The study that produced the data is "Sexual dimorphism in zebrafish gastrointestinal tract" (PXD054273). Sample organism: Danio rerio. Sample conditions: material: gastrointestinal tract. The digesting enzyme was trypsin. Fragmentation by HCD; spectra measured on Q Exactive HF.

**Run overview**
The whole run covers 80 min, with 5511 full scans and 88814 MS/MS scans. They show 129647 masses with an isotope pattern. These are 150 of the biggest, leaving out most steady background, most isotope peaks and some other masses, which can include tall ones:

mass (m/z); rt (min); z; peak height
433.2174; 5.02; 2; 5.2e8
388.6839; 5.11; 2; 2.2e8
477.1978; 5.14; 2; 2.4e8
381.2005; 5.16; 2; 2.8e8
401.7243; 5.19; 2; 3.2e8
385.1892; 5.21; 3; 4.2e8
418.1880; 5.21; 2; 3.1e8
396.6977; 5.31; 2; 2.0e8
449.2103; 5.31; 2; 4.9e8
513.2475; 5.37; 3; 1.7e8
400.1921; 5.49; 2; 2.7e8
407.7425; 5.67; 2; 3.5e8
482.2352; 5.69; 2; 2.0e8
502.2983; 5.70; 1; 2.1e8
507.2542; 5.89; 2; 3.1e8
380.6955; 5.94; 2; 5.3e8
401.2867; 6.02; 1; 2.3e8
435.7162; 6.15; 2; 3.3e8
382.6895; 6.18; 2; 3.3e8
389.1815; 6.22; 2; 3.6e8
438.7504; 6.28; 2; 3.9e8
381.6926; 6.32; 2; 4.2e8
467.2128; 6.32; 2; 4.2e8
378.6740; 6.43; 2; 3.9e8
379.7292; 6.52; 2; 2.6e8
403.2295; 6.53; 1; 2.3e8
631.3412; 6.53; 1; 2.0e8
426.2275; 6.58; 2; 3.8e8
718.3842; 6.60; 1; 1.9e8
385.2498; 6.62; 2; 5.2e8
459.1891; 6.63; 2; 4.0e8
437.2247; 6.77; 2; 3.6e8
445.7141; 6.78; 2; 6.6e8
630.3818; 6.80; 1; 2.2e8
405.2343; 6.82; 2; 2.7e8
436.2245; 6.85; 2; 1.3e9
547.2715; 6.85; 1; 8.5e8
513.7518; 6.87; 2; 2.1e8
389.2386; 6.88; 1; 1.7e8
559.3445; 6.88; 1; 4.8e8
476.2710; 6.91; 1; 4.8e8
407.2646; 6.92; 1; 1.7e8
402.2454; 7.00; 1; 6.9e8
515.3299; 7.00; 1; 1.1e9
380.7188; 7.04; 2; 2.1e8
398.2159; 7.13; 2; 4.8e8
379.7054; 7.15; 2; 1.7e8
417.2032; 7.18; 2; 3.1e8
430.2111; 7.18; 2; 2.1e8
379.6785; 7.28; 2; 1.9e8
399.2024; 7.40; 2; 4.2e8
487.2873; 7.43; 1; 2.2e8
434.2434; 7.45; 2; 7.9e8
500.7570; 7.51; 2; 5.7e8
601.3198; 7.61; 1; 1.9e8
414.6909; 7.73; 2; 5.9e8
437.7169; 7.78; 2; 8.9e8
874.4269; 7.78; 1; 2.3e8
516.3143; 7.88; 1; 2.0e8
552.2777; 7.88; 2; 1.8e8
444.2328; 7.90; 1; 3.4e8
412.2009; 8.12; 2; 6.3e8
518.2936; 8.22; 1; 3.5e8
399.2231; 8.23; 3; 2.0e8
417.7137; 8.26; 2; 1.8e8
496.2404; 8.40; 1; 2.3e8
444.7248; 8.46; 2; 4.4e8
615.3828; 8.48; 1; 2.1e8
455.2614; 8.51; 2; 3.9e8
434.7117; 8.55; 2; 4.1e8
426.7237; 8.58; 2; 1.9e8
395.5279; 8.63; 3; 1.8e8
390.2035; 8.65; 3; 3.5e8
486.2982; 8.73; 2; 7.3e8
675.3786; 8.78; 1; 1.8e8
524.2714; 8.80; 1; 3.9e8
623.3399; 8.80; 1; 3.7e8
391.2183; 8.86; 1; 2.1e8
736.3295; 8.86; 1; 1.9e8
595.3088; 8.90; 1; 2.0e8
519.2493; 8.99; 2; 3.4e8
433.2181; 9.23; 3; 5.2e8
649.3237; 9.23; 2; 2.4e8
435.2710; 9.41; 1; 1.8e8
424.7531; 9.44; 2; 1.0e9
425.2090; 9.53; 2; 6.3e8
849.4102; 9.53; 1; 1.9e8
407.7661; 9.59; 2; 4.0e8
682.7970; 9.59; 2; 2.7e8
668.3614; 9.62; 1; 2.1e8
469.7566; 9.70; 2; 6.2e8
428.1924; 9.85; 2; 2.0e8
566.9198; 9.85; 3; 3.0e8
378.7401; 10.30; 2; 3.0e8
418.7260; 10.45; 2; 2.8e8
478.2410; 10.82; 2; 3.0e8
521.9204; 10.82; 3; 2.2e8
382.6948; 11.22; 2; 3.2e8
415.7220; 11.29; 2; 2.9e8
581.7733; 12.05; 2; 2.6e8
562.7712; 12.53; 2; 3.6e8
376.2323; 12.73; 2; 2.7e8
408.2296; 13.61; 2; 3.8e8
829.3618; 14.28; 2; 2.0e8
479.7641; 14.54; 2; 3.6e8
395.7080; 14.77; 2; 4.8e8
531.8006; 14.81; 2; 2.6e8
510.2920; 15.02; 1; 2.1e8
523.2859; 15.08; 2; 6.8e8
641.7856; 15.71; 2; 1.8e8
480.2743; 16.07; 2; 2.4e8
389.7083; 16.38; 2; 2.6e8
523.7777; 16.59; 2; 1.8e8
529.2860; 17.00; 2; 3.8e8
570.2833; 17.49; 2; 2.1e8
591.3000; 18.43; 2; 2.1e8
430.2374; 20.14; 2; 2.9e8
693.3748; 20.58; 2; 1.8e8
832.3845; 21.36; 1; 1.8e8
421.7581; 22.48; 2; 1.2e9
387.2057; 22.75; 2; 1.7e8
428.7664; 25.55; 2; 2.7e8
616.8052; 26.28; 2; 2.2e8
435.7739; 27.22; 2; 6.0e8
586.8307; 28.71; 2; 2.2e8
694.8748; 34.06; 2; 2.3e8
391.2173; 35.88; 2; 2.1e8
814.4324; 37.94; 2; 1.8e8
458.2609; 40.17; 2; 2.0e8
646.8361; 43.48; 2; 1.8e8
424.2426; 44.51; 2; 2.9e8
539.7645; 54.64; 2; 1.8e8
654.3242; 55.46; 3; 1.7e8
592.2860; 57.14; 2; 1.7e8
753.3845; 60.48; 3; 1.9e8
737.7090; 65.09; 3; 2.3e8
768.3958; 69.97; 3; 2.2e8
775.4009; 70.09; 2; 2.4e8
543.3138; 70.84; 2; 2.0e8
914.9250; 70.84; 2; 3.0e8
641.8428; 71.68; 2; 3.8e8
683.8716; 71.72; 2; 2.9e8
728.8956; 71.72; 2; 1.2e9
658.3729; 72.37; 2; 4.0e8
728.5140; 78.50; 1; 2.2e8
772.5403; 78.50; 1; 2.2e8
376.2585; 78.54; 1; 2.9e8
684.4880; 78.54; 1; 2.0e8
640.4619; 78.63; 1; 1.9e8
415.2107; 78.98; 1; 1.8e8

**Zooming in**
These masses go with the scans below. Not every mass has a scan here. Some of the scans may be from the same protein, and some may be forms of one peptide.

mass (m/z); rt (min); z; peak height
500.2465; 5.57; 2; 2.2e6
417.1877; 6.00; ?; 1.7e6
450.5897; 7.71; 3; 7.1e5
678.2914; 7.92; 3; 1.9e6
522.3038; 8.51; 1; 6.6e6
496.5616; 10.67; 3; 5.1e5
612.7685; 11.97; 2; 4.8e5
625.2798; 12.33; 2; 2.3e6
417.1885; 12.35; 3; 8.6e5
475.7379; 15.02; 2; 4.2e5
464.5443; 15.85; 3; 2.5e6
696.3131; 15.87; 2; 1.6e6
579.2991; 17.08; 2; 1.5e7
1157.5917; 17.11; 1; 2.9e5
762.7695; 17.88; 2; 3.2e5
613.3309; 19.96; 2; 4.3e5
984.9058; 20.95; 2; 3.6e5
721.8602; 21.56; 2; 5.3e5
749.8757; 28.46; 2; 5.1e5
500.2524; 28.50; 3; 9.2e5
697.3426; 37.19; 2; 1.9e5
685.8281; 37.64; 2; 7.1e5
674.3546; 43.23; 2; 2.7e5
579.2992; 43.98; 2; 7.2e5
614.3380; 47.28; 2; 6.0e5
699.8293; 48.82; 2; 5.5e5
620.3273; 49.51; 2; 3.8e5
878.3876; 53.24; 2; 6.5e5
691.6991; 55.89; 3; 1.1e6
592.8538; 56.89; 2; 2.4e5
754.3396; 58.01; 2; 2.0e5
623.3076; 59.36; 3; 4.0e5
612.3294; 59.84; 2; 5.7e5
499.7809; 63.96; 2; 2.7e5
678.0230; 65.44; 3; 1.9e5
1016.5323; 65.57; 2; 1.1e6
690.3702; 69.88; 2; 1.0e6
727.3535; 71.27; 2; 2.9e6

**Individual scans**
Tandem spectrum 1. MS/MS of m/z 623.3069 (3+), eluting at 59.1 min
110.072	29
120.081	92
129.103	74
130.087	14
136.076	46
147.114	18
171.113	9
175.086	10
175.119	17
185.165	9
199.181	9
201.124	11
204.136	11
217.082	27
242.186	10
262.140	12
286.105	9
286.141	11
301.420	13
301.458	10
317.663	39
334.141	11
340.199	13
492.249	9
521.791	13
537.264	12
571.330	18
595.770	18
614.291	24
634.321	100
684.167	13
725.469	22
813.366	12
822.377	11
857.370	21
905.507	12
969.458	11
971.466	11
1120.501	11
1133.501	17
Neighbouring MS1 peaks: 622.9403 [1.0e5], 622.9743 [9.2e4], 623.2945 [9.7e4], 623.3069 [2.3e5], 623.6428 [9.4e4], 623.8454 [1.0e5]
Potential peptides:
* KIPGFC(cam)EGGSSIPGFEGK picked at isotope +1 | good
Labelled peaks: 634.321 y6 | 120.081 F immonium | 129.103 y1-H2O | 317.663 y6++ | 147.114 y1 | 130.087 y1-NH3 | 813.366 y16++ | 537.264 y5 | 204.136 y2 | 1120.501 b11 | 334.141 int(GFE) | 242.186 b2

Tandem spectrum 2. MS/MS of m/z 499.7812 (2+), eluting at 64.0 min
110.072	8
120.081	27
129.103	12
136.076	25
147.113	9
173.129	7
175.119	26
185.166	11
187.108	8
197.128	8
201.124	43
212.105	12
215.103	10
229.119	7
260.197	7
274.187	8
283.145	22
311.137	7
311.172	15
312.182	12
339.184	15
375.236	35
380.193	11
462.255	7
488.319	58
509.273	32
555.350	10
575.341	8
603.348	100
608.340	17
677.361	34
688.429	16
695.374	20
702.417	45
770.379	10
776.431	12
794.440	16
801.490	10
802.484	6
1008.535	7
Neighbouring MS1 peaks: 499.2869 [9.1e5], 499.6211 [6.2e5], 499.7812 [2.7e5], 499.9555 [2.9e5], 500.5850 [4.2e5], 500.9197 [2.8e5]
Potential peptides:
* FYIISDLK | firm
Labelled peaks: 120.081 F immonium | 136.076 Y immonium | 283.145 a2 | 688.429 y6 | 129.103 y1-H2O | 147.113 y1 | 575.341 y5 | 260.197 y2 | 462.255 y4 | 311.137 b2
Further peaks fit a co-eluting peptide: VPTPNVSVVDLTVR, 3+, precursor 499.29. Ions: 175.119 y1 | 197.128 b2 | 274.187 y2 | 375.236 y3 | 488.319 y4 | 509.273 b5 | 603.348 y5 | 608.340 b6 | 695.374 b7 | 702.417 y6 | 794.440 b8 | 1008.535 b10

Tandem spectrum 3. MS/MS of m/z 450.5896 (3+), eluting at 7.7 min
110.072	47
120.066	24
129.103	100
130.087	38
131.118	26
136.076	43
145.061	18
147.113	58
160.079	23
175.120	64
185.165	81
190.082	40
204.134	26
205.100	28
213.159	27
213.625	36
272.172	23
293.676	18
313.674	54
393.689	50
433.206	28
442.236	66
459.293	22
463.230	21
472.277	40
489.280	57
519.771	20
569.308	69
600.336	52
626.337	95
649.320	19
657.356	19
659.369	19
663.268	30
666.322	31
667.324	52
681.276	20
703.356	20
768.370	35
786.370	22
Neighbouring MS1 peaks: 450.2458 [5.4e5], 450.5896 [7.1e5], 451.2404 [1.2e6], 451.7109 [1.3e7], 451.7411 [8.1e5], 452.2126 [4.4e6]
Potential peptides:
* VIVINHQHHPR | firm
Labelled peaks: 185.165 a2 | 569.308 y9++ | 175.120 y1 | 110.072 H immonium | 213.159 b2 | 272.172 y2 | 463.230 y7++ | 519.771 y8++

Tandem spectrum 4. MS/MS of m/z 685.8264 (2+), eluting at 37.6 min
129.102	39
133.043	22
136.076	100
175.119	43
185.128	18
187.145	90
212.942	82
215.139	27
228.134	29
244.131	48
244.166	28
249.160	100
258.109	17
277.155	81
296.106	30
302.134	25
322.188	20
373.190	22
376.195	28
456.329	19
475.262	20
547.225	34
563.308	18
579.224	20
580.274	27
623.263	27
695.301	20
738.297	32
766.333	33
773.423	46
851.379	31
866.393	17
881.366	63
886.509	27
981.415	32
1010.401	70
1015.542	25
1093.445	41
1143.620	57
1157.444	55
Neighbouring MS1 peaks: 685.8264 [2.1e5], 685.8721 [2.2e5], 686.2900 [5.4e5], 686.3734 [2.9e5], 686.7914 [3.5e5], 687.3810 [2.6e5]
Potential peptides:
* LYIDSYEKDPQ | fair
Labelled peaks: 136.076 Y immonium | 249.160 a2 | 277.155 b2 | 244.131 y2 | 981.415 y8 | 866.393 y7

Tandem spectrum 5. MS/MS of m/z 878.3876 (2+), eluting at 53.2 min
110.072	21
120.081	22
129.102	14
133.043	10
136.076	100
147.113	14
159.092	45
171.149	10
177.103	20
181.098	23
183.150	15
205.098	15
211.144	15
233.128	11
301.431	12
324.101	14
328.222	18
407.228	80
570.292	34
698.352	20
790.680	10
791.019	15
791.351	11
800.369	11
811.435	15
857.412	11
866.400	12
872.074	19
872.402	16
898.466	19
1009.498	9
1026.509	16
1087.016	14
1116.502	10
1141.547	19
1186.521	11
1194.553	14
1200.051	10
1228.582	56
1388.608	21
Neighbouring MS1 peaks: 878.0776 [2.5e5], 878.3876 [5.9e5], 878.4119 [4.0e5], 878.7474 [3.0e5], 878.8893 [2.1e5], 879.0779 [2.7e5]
Potential peptides:
* GFYC(cam)SDQSIQYPYK | firm
Labelled peaks: 136.076 Y immonium | 407.228 y3 | 1228.582 y10 | 570.292 y4 | 120.081 F immonium | 1388.608 y11 | 177.103 a2 | 698.352 y5 | 898.466 y7 | 1141.547 y9 | 811.435 y6 | 205.098 b2 | 147.113 y1 | 324.101 int(YC(cam)) | 129.102 y1-H2O | 133.043 C(cam) immonium | 1009.498 y8-NH3

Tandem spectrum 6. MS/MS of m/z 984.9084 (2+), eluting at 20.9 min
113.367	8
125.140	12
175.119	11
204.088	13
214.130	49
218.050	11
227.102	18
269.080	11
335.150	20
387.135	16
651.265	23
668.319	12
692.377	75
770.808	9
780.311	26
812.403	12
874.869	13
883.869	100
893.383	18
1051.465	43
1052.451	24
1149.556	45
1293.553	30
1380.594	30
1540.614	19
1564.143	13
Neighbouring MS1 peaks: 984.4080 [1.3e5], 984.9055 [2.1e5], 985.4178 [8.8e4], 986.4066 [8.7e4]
Potential peptides:
* NSPEC(cam)SGGQGTLEC(cam)GVC(cam)R picked at isotope +1 | firm
Labelled peaks: 883.869 y16++ | 1051.465 y9 | 1380.594 y13 | 1293.553 y12 | 780.311 y6 | 651.265 y5 | 335.150 y2 | 1540.614 y14 | 893.383 y7 | 227.102 int(PE) | 874.869 y16-H2O++ | 175.119 y1 | 770.808 y14++

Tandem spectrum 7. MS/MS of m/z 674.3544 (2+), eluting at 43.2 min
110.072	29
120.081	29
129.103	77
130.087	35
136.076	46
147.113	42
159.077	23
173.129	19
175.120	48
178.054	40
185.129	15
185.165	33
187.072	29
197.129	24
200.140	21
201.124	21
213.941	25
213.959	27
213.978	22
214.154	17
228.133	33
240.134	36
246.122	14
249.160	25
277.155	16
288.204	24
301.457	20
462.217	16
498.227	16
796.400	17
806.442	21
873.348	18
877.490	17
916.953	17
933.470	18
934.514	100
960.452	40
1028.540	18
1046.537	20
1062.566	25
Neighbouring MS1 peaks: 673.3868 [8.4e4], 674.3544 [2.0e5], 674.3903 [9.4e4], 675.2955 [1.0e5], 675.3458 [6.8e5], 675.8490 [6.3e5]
Potential peptides:
* EGVQGANLQYLR | firm
Labelled peaks: 934.514 y8 | 175.120 y1 | 136.076 Y immonium | 187.072 b2 | 1062.566 y9 | 288.204 y2 | 159.077 a2 | 877.490 y7

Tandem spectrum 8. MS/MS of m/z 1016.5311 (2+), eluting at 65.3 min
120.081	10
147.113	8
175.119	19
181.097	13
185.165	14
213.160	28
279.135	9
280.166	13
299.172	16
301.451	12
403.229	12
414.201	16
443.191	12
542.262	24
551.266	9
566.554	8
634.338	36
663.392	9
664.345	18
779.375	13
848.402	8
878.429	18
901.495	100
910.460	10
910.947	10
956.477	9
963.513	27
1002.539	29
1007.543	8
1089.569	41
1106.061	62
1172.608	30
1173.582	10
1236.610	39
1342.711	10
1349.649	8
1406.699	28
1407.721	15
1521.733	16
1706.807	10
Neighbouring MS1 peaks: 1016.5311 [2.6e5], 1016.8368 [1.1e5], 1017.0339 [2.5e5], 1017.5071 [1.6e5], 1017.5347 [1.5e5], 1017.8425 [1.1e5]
Potential peptides:
* LVIGQDGIM(ox)STPAVSC(cam)VIR | firm
Labelled peaks: 901.495 y8 | 1089.569 y10 | 1236.610 y11 | 634.338 y5 | 1172.608 y11-CH4SO | 1002.539 y9 | 213.160 b2 | 1406.699 y13 | 175.119 y1 | 299.172 int(IGQ) | 414.201 int(IGQD) | 1521.733 y14 | 185.165 a2 | 1342.711 y13-CH4SO | 1706.807 y16 | 910.460 y17++ | 1007.543 parent-H2O++

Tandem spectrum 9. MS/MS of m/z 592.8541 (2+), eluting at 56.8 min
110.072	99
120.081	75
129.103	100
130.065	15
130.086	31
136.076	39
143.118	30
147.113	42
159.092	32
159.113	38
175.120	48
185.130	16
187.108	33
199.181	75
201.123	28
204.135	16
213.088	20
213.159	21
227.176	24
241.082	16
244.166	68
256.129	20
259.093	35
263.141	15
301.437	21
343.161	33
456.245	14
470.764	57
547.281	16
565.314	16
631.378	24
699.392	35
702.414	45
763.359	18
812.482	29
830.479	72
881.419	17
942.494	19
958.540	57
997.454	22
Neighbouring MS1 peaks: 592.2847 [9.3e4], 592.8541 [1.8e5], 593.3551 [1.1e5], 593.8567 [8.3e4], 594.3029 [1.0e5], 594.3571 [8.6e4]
Potential peptides:
* LLQQAETLLR | good
Labelled peaks: 199.181 a2 | 830.479 y7 | 958.540 y8 | 470.764 y8-H2O++ | 175.120 y1 | 702.414 y6 | 631.378 y5 | 227.176 b2

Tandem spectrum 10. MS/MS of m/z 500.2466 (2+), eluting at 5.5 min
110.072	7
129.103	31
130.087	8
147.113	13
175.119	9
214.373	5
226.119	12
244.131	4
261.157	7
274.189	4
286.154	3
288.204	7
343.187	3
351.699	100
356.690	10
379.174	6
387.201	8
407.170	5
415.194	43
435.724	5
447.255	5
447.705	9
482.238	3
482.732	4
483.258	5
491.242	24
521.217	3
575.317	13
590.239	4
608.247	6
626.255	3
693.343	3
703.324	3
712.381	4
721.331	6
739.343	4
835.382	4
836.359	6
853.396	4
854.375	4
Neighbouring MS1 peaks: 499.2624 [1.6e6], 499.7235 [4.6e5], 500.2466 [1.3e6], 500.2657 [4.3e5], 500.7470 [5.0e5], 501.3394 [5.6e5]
Potential peptides:
* EGTHGGSLNK | firm
Labelled peaks: 129.103 y1-H2O | 491.242 parent-H2O++ | 575.317 y6 | 147.113 y1 | 356.690 y7++ | 130.087 y1-NH3 | 110.072 H immonium | 261.157 y2 | 608.247 b7-H2O | 836.359 b9-NH3 | 721.331 b8-H2O | 435.724 y9++ | 407.170 b4-H2O | 712.381 y7 | 244.131 y2-NH3 | 835.382 b9-H2O | 853.396 b9 | 739.343 b8 | 521.217 b6-H2O | 626.255 b7

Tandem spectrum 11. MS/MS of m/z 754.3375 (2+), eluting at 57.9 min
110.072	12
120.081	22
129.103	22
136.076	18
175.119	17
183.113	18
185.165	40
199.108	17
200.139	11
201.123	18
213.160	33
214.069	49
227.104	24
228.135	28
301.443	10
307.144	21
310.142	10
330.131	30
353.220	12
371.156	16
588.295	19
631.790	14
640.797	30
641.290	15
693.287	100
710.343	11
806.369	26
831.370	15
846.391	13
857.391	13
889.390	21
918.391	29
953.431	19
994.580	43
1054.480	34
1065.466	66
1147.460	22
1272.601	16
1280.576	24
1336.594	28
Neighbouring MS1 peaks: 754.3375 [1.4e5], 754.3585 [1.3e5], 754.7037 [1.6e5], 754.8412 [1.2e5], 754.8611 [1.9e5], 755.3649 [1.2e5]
Potential peptides:
* VDDIFSDQYYSR | good
Labelled peaks: 1065.466 y8 | 330.131 b3 | 918.391 y7 | 120.081 F immonium | 136.076 Y immonium | 175.119 y1 | 831.370 y6

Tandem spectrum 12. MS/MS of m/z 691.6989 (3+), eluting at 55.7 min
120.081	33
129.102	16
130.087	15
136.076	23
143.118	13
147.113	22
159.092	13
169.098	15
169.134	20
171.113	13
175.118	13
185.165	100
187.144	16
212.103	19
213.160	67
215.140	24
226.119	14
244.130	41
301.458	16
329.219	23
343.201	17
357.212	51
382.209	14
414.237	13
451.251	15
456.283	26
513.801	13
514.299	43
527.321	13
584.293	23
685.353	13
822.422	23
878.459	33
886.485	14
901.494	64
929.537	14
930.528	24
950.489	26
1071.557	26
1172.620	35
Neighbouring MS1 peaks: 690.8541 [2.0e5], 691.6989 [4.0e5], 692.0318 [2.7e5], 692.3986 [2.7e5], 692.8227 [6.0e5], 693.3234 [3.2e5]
Potential peptides:
* LVIGQD(cam)GIMSTPAVSC(cam)VIR | speculative
* LVIGQDGIM(cam)STPAVSC(cam)VIR | speculative
The peaks do not settle the modification site.
Labelled peaks (first sequence): 185.165 a2 | 213.160 b2 | 901.494 y8 | 1071.557 b10 | 451.251 y8++ | 175.118 y1

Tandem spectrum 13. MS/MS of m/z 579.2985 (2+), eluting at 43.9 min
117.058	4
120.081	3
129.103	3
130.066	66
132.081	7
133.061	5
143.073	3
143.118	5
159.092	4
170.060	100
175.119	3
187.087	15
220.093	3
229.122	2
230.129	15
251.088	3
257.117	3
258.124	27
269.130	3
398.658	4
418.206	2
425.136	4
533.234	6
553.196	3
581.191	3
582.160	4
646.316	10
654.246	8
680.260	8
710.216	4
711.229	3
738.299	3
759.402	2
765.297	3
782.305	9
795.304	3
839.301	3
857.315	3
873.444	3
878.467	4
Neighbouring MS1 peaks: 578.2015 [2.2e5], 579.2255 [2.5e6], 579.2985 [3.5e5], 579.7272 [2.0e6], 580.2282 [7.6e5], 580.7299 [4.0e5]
Potential peptides:
* GLNNLLDENR | good
Labelled peaks: 646.316 y5 | 533.234 y4 | 143.118 a2 | 175.119 y1 | 873.444 y7 | 418.206 y3 | 759.402 y6

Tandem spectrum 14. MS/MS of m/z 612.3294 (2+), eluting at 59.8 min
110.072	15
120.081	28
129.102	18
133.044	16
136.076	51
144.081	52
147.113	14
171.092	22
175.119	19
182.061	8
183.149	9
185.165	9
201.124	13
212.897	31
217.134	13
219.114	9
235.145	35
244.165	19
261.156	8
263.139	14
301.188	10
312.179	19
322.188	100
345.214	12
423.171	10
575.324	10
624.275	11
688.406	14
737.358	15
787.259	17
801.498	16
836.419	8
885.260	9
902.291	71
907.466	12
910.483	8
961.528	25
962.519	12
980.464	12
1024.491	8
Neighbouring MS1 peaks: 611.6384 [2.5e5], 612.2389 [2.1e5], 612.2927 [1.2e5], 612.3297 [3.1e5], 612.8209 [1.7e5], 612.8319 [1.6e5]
Potential peptides:
* VYC(cam)LIMVTPK | firm
Labelled peaks: 136.076 Y immonium | 235.145 a2 | 961.528 y8 | 244.165 y2 | 129.102 y1-H2O | 133.044 C(cam) immonium | 801.498 y7 | 688.406 y6 | 263.139 b2 | 147.113 y1 | 345.214 y3 | 423.171 b3 | 575.324 y5

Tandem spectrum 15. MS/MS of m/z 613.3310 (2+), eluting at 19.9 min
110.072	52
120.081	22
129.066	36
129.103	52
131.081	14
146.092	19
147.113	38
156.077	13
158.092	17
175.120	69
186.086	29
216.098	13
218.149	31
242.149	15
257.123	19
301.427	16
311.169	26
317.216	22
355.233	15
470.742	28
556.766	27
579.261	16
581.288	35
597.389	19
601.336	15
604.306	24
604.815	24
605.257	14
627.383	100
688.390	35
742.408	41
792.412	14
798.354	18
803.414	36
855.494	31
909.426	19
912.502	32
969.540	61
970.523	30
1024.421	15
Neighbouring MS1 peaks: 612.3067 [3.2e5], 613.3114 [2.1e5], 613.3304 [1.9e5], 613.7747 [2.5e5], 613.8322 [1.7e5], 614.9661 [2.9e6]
Potential peptides:
* AGQGGLDPNVVAK | firm
Labelled peaks: 627.383 y6 | 969.540 y10 | 129.103 y1-H2O | 742.408 y7 | 147.113 y1 | 129.066 b2 | 912.502 y9 | 855.494 y8 | 218.149 y2 | 311.169 int(PNV) | 604.815 parent-NH3++ | 317.216 y3 | 909.426 b10 | 257.123 b3

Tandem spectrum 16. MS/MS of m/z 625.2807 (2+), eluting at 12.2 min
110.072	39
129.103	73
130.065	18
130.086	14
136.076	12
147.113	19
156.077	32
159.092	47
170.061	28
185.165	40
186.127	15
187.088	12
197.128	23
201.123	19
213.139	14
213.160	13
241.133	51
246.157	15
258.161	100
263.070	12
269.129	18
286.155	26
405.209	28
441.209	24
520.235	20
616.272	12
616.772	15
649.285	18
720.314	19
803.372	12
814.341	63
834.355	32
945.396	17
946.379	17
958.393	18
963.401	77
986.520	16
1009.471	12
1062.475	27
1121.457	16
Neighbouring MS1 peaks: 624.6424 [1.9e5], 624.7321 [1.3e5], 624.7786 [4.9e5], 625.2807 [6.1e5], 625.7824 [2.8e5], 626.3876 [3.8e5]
Potential peptides:
* WVENAEDGNSK picked at isotope +1 | firm
Labelled peaks: 258.161 a2 | 963.401 y9 | 129.103 y1-H2O | 159.092 W immonium | 834.355 y8 | 405.209 y4 | 1062.475 y10 | 286.155 b2 | 520.235 y5 | 147.113 y1 | 720.314 y7 | 649.285 y6 | 945.396 y9-H2O | 946.379 y9-NH3 | 130.086 y1-NH3

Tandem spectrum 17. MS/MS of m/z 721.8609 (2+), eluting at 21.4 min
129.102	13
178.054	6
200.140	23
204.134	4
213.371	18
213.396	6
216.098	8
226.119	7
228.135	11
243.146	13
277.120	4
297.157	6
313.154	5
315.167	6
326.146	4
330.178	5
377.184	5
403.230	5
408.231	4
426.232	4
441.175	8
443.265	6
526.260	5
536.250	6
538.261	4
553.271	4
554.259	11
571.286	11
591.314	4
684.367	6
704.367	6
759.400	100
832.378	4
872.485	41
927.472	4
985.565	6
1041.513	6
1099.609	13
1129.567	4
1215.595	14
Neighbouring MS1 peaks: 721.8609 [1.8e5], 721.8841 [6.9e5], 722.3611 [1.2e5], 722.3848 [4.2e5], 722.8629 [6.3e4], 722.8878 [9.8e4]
Potential peptides:
* NISSGGPAPEGITDK | fair
Labelled peaks: 759.400 y7 | 200.140 a2 | 1215.595 y13 | 129.102 y1-H2O | 228.135 b2 | 226.119 int(GPA) | 315.167 b3 | 297.157 b3-H2O | 1041.513 y11 | 927.472 y9

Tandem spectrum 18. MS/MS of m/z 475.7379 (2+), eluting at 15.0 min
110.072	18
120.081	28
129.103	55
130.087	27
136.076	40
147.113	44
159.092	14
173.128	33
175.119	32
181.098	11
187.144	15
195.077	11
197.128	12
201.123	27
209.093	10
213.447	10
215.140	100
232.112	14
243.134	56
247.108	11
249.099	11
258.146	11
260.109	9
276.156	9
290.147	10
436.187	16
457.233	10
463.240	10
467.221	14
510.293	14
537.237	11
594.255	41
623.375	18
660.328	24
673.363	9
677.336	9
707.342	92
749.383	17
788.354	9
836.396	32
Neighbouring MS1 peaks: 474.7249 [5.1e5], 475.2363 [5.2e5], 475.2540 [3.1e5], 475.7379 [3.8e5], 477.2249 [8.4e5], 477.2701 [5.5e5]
Potential peptides:
* LELGTC(cam)EK picked at isotope +1 | firm
Labelled peaks: 215.140 a2 | 707.342 y6 | 243.134 b2 | 129.103 y1-H2O | 147.113 y1 | 594.255 y5 | 130.087 y1-NH3 | 436.187 y3 | 258.146 y2-H2O | 537.237 y4 | 276.156 y2

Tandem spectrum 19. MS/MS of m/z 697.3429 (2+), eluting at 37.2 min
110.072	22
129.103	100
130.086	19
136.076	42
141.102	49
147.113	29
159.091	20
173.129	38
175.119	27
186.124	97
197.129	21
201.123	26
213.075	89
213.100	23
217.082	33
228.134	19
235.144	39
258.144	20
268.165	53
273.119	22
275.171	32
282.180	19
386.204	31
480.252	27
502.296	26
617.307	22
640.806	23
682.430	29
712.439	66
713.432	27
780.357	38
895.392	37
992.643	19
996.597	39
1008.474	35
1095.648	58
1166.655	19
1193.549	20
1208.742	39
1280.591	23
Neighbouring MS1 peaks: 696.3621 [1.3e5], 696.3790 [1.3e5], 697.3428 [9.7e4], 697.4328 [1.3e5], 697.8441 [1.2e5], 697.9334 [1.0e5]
Potential peptides:
* LSGQLDYHGFEK | firm
Labelled peaks: 129.103 y1-H2O | 136.076 Y immonium | 173.129 a2 | 780.357 y6 | 895.392 y7 | 1008.474 y8 | 386.204 b4 | 147.113 y1 | 480.252 y4 | 201.123 b2 | 1280.591 y11 | 640.806 y11++ | 110.072 H immonium | 617.307 y5 | 273.119 int(SGQ) | 258.144 b3 | 1193.549 y10 | 130.086 y1-NH3

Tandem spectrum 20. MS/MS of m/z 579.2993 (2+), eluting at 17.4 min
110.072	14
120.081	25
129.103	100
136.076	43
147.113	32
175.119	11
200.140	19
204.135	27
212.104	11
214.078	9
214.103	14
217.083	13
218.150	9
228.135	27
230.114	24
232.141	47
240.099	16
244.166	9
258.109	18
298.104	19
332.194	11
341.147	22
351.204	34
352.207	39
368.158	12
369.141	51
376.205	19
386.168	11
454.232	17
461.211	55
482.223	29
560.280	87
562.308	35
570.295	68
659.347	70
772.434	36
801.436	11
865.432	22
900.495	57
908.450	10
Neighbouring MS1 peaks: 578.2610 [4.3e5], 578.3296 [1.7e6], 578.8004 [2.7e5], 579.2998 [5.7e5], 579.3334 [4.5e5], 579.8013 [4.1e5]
Potential peptides:
* QEGALVVGGDGR | firm
Labelled peaks: 560.280 y6 | 659.347 y7 | 570.295 parent-H2O++ | 900.495 y10 | 461.211 y5 | 369.141 b4-NH3 | 232.141 y2 | 772.434 y8 | 482.223 b5-NH3 | 230.114 a2 | 298.104 b3-NH3 | 258.109 b2 | 240.099 b2-H2O | 368.158 b4-H2O | 386.168 b4 | 175.119 y1 | 908.450 b10-H2O

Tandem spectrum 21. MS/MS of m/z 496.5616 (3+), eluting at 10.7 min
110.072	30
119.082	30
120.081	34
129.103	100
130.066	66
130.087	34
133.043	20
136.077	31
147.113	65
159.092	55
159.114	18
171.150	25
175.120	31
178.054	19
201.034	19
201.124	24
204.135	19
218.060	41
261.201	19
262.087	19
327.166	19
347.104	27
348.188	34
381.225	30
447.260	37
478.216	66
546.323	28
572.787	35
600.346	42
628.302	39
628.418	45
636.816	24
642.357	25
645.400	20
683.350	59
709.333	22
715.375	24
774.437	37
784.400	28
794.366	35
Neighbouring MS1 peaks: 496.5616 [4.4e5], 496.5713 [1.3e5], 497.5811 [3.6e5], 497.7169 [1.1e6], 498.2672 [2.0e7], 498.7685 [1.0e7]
Potential peptides:
* TC(cam)QQWTSQSPHK | good
Labelled peaks: 129.103 y1-H2O | 147.113 y1 | 683.350 y6 | 159.092 W immonium | 130.087 y1-NH3 | 110.072 H immonium | 381.225 y3 | 784.400 y7 | 133.043 C(cam) immonium | 262.087 b2

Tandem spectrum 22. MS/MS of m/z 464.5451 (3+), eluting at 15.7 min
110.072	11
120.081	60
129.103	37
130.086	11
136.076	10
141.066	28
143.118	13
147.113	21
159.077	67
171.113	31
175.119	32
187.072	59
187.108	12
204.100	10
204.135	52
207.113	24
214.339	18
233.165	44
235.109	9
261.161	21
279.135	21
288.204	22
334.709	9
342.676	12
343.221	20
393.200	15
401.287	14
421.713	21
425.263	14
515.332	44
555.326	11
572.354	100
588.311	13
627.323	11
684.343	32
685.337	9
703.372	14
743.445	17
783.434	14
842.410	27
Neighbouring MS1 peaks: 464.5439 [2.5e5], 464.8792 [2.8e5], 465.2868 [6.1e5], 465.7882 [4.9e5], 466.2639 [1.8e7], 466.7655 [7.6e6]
Potential peptides:
* GEESFGTGSDHIR | firm
Labelled peaks: 159.077 a2 | 120.081 F immonium | 187.072 b2 | 684.343 y6 | 175.119 y1 | 842.410 y8 | 288.204 y2 | 421.713 y8++ | 393.200 y7++ | 425.263 y3 | 342.676 y6++ | 627.323 y5 | 110.072 H immonium

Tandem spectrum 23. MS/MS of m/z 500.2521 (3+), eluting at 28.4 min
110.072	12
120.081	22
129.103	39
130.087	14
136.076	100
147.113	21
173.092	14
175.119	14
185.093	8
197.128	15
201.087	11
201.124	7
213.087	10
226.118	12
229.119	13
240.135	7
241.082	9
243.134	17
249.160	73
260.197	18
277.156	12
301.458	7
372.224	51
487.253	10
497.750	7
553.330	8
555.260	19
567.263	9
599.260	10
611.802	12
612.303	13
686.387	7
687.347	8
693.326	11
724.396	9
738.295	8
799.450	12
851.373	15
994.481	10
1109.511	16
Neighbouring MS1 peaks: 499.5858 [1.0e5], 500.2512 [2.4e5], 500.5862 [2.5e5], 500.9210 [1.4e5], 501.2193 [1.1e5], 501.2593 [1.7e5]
Potential peptides:
* LYIDSYEKDPQK | firm
Labelled peaks: 136.076 Y immonium | 249.160 a2 | 372.224 y3 | 129.103 y1-H2O | 147.113 y1 | 555.260 y9++ | 1109.511 y9 | 130.087 y1-NH3 | 612.303 y10++ isotope | 229.119 int(ID) | 611.802 y10++ | 277.156 b2 | 226.118 int(PQ) | 693.326 y11++ | 213.087 int(DP) | 487.253 y4 | 994.481 y8 | 185.093 int(DP-CO) | 497.750 y8++ | 201.124 int(ID-CO)

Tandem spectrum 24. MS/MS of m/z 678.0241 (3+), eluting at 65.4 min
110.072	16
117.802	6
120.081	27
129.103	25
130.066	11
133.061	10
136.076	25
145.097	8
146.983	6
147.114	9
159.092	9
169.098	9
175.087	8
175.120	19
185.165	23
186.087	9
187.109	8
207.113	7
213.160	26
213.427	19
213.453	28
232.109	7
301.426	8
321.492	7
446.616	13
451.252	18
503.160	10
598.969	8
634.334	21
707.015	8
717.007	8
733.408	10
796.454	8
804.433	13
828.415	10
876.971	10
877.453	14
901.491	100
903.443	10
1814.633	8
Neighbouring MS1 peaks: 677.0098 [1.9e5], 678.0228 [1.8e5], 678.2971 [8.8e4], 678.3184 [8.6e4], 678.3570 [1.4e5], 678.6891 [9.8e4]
The same neutral mass as scan 8, at another charge and at about the same time. The peaks in common include scan 8's b2, y1, y5 and y8.
Potential peptides:
* LVIGQDGIM(ox)STPAVSC(cam)VIR | good
Labelled peaks: 901.491 y8 | 213.160 b2 | 185.165 a2 | 634.334 y5 | 175.120 y1 | 451.252 y8++ | 804.433 y7 | 733.408 y6 | 796.454 b8

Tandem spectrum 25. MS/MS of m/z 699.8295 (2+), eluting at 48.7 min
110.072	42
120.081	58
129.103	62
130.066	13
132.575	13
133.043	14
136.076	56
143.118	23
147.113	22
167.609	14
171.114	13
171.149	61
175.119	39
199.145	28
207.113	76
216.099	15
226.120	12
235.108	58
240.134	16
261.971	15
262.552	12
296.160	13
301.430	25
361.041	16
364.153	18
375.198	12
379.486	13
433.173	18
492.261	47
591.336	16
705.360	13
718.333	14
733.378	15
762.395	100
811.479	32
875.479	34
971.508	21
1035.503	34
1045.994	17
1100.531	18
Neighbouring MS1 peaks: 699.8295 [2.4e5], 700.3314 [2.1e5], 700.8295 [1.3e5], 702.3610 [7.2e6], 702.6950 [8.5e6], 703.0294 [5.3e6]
Potential peptides:
* SFEC(cam)IGNVGIM(ox)R | firm
Labelled peaks: 762.395 y7 | 207.113 a2 | 235.108 b2 | 120.081 F immonium | 492.261 y4 | 175.119 y1 | 875.479 y8 | 1035.503 y9 | 811.479 y8-CH4SO | 143.118 int(IG-CO) | 971.508 y9-CH4SO | 364.153 b3 | 133.043 C(cam) immonium | 171.114 int(IG)

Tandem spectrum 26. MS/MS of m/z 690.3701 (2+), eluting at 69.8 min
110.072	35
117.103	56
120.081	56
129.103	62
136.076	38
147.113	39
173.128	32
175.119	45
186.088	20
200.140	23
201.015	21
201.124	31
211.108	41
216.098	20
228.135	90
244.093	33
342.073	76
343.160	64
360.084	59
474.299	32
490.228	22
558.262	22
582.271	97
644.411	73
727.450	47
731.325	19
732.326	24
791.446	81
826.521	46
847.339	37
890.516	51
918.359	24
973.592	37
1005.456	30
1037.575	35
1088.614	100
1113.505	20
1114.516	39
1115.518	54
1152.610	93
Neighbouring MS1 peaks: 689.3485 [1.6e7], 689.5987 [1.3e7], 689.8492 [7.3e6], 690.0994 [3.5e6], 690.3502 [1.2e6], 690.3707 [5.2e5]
Potential peptides:
* VQDFVM(ox)GLSLVR | firm
Labelled peaks: 1088.614 y10-CH4SO | 1152.610 y10 | 228.135 b2 | 791.446 y7 | 644.411 y6 | 343.160 b3 | 120.081 F immonium | 890.516 y8 | 727.450 y7-CH4SO | 826.521 y8-CH4SO | 175.119 y1 | 211.108 b2-NH3 | 1037.575 y9 | 474.299 y4 | 200.140 a2 | 490.228 b4

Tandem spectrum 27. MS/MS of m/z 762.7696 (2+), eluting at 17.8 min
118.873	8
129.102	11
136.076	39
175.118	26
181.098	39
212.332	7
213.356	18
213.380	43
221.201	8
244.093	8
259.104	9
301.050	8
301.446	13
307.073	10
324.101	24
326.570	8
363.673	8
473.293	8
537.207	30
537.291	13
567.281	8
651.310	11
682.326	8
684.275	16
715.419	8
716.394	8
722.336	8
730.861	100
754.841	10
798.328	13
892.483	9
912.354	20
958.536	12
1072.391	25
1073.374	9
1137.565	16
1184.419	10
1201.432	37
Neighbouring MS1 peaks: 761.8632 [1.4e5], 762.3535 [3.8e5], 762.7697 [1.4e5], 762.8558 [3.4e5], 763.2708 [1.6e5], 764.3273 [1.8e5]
Potential peptides:
* YC(cam)EC(cam)NNFSC(cam)DR | firm
Labelled peaks: 136.076 Y immonium | 1201.432 y9 | 537.207 y4 | 175.118 y1 | 1072.391 y8 | 324.101 b2 | 912.354 y7 | 684.275 y5

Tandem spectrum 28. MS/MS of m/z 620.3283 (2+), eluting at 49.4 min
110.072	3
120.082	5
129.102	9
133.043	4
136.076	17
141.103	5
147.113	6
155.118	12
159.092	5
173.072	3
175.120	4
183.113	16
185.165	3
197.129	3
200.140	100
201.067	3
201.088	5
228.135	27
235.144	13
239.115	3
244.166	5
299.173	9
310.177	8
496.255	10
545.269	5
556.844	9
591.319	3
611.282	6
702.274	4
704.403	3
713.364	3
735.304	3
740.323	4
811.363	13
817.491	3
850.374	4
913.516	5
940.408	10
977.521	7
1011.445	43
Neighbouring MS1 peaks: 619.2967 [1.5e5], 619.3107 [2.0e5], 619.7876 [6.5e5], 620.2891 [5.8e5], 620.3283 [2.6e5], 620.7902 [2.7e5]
Against scan 14, the neutral mass is about 16.00 Da heavier. Recurring here: scan 14's y1 and y2. Moved by the same mass: scan 14's y5 to 591.319, y6 to 704.403, y7 to 817.491, y8 to 977.521.
Potential peptides:
* VYC(cam)LIM(ox)VTPK | good
Labelled peaks: 136.076 Y immonium | 235.144 a2 | 129.102 y1-H2O | 977.521 y8 | 147.113 y1 | 913.516 y8-CH4SO | 244.166 y2 | 133.043 C(cam) immonium | 704.403 y6 | 591.319 y5 | 817.491 y7
Further peaks fit a co-eluting peptide: NIAEAEDWYK, 2+, precursor 619.79. Ions: 228.135 b2 | 299.173 b3 | 310.177 y2 | 496.255 y3 | 611.282 y4 | 740.323 y5 | 811.363 y6 | 940.408 y7 | 1011.445 y8

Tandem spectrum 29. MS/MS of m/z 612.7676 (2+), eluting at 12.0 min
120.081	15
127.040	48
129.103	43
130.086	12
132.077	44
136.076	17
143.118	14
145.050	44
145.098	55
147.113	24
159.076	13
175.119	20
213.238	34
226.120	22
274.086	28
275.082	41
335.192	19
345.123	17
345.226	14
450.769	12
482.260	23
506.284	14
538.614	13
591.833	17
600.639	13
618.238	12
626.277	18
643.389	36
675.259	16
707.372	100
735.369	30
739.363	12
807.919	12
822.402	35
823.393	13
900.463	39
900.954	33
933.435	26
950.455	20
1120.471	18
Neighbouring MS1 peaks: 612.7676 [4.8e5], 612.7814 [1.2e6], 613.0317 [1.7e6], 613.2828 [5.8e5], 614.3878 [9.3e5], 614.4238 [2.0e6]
Potential peptides:
* NC(cam)QDPQFSTK | firm
Labelled peaks: 707.372 y6 | 129.103 y1-H2O | 275.082 b2 | 822.402 y7 | 933.435 y8-NH3 | 147.113 y1 | 482.260 y4 | 950.455 y8 | 335.192 y3 | 120.081 F immonium | 130.086 y1-NH3

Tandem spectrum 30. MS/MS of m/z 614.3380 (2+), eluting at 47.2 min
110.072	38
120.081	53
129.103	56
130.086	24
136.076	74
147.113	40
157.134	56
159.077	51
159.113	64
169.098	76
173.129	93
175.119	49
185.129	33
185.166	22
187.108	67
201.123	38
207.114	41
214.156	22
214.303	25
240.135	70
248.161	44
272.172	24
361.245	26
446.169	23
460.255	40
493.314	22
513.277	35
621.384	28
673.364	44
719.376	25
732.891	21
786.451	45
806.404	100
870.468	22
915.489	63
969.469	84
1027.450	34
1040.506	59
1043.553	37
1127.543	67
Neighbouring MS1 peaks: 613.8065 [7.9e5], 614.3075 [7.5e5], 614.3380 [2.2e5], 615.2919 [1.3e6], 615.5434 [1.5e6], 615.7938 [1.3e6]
Potential peptides:
* ALQELNVGLDR | firm
Labelled peaks: 915.489 y8 | 157.134 a2 | 175.119 y1 | 786.451 y7 | 673.364 y6 | 460.255 y4 | 1043.553 y9 | 513.277 y9-H2O++ | 185.129 b2

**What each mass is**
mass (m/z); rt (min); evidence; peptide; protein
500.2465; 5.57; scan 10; EGTHGGSLNK; pfn2a
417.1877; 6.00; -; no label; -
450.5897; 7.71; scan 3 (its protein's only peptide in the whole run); VIVINHQHHPR; gig2l (rests on one peptide)
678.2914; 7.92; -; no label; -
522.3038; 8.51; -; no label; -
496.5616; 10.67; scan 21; TC(cam)QQWTSQSPHK; plg
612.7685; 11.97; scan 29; NC(cam)QDPQFSTK; cpne1
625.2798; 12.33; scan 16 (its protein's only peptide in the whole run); WVENAEDGNSK picked at isotope +1; serinc2 (rests on one peptide)
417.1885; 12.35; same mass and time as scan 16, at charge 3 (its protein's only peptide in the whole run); WVENAEDGNSK picked at isotope +1; serinc2 (rests on one peptide)
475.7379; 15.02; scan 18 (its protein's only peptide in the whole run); LELGTC(cam)EK picked at isotope +1; grnb (rests on one peptide)
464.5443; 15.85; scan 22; GEESFGTGSDHIR; pgm1
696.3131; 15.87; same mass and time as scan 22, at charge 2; GEESFGTGSDHIR; pgm1
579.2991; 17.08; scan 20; QEGALVVGGDGR; pgm1
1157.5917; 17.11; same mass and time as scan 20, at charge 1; QEGALVVGGDGR; pgm1
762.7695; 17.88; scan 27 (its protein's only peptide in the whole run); YC(cam)EC(cam)NNFSC(cam)DR; itgb1b.2 (rests on one peptide)
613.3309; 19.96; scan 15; AGQGGLDPNVVAK; parp142.2
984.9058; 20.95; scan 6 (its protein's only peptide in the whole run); NSPEC(cam)SGGQGTLEC(cam)GVC(cam)R picked at isotope +1; itgb1b.2 (rests on one peptide)
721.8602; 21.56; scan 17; NISSGGPAPEGITDK (uncertain); pgm1, if the peptide is right
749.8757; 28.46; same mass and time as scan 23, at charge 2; LYIDSYEKDPQK; pgm1
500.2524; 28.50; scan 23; LYIDSYEKDPQK; pgm1
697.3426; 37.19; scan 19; LSGQLDYHGFEK; hadhaa
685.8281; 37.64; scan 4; LYIDSYEKDPQ (uncertain); pgm1, if the peptide is right
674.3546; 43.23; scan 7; EGVQGANLQYLR; parp142.2
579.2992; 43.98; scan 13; GLNNLLDENR; cul4b
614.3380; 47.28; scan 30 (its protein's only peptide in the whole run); ALQELNVGLDR; hgh1 (rests on one peptide)
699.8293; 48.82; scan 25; SFEC(cam)IGNVGIM(ox)R; adh5
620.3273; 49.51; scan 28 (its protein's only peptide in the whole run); VYC(cam)LIM(ox)VTPK; c1galt1c1 (rests on one peptide)
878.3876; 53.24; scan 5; GFYC(cam)SDQSIQYPYK; plpp3
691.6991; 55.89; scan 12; LVIGQD(cam)GIMSTPAVSC(cam)VIR (only a guess); pgm1, if the peptide is right
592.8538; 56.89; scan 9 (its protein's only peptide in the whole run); LLQQAETLLR; Uncharacterized protein isoform X1 (A0AC58IR92) (rests on one peptide)
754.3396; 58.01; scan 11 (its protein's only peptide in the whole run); VDDIFSDQYYSR; qrich1 (rests on one peptide)
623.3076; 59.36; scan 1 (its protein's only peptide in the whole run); KIPGFC(cam)EGGSSIPGFEGK picked at isotope +1; serinc2 (rests on one peptide)
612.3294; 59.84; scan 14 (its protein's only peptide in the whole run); VYC(cam)LIMVTPK; c1galt1c1 (rests on one peptide)
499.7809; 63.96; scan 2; FYIISDLK; cul4b
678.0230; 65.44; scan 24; LVIGQDGIM(ox)STPAVSC(cam)VIR; pgm1
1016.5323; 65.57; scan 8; LVIGQDGIM(ox)STPAVSC(cam)VIR; pgm1
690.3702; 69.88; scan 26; VQDFVM(ox)GLSLVR; hadhaa
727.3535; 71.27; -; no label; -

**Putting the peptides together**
- Scans 1 and 16: 2 peptides of Serine incorporator 2 (serinc2, Q1LXL6). These scans cover residues 67-84 and 188-198 of its 458 residues.
- Scans 2 and 13: 2 peptides of Cullin-4B (cul4b, F8W428). These scans cover residues 285-292 and 411-420 of its 864 residues.
- Scans 6 and 27: 2 peptides of Integrin beta (itgb1b.2, Q19U09). These scans cover residues 458-475 and 531-541 of its 613 residues.
- Scans 7 and 15: 2 peptides of Poly [ADP-ribose] polymerase (parp142.2, A0A8M2BDY0). These scans cover residues 899-911 and 919-930 of its 1377 residues.
- Scans 8, 20, 22, 23 and 24: 4 peptides of Phosphoglucomutase-1 (pgm1, Q7SXW7). These scans cover residues 53-64, 86-104, 374-386 and 515-526 of its 561 residues. Scans 4, 12 and 17 may belong here too.
- Scans 19 and 26: 2 peptides of Trifunctional enzyme subunit alpha, mitochondrial (hadhaa, A7YT47). These scans cover residues 266-277 and 427-438 of its 761 residues.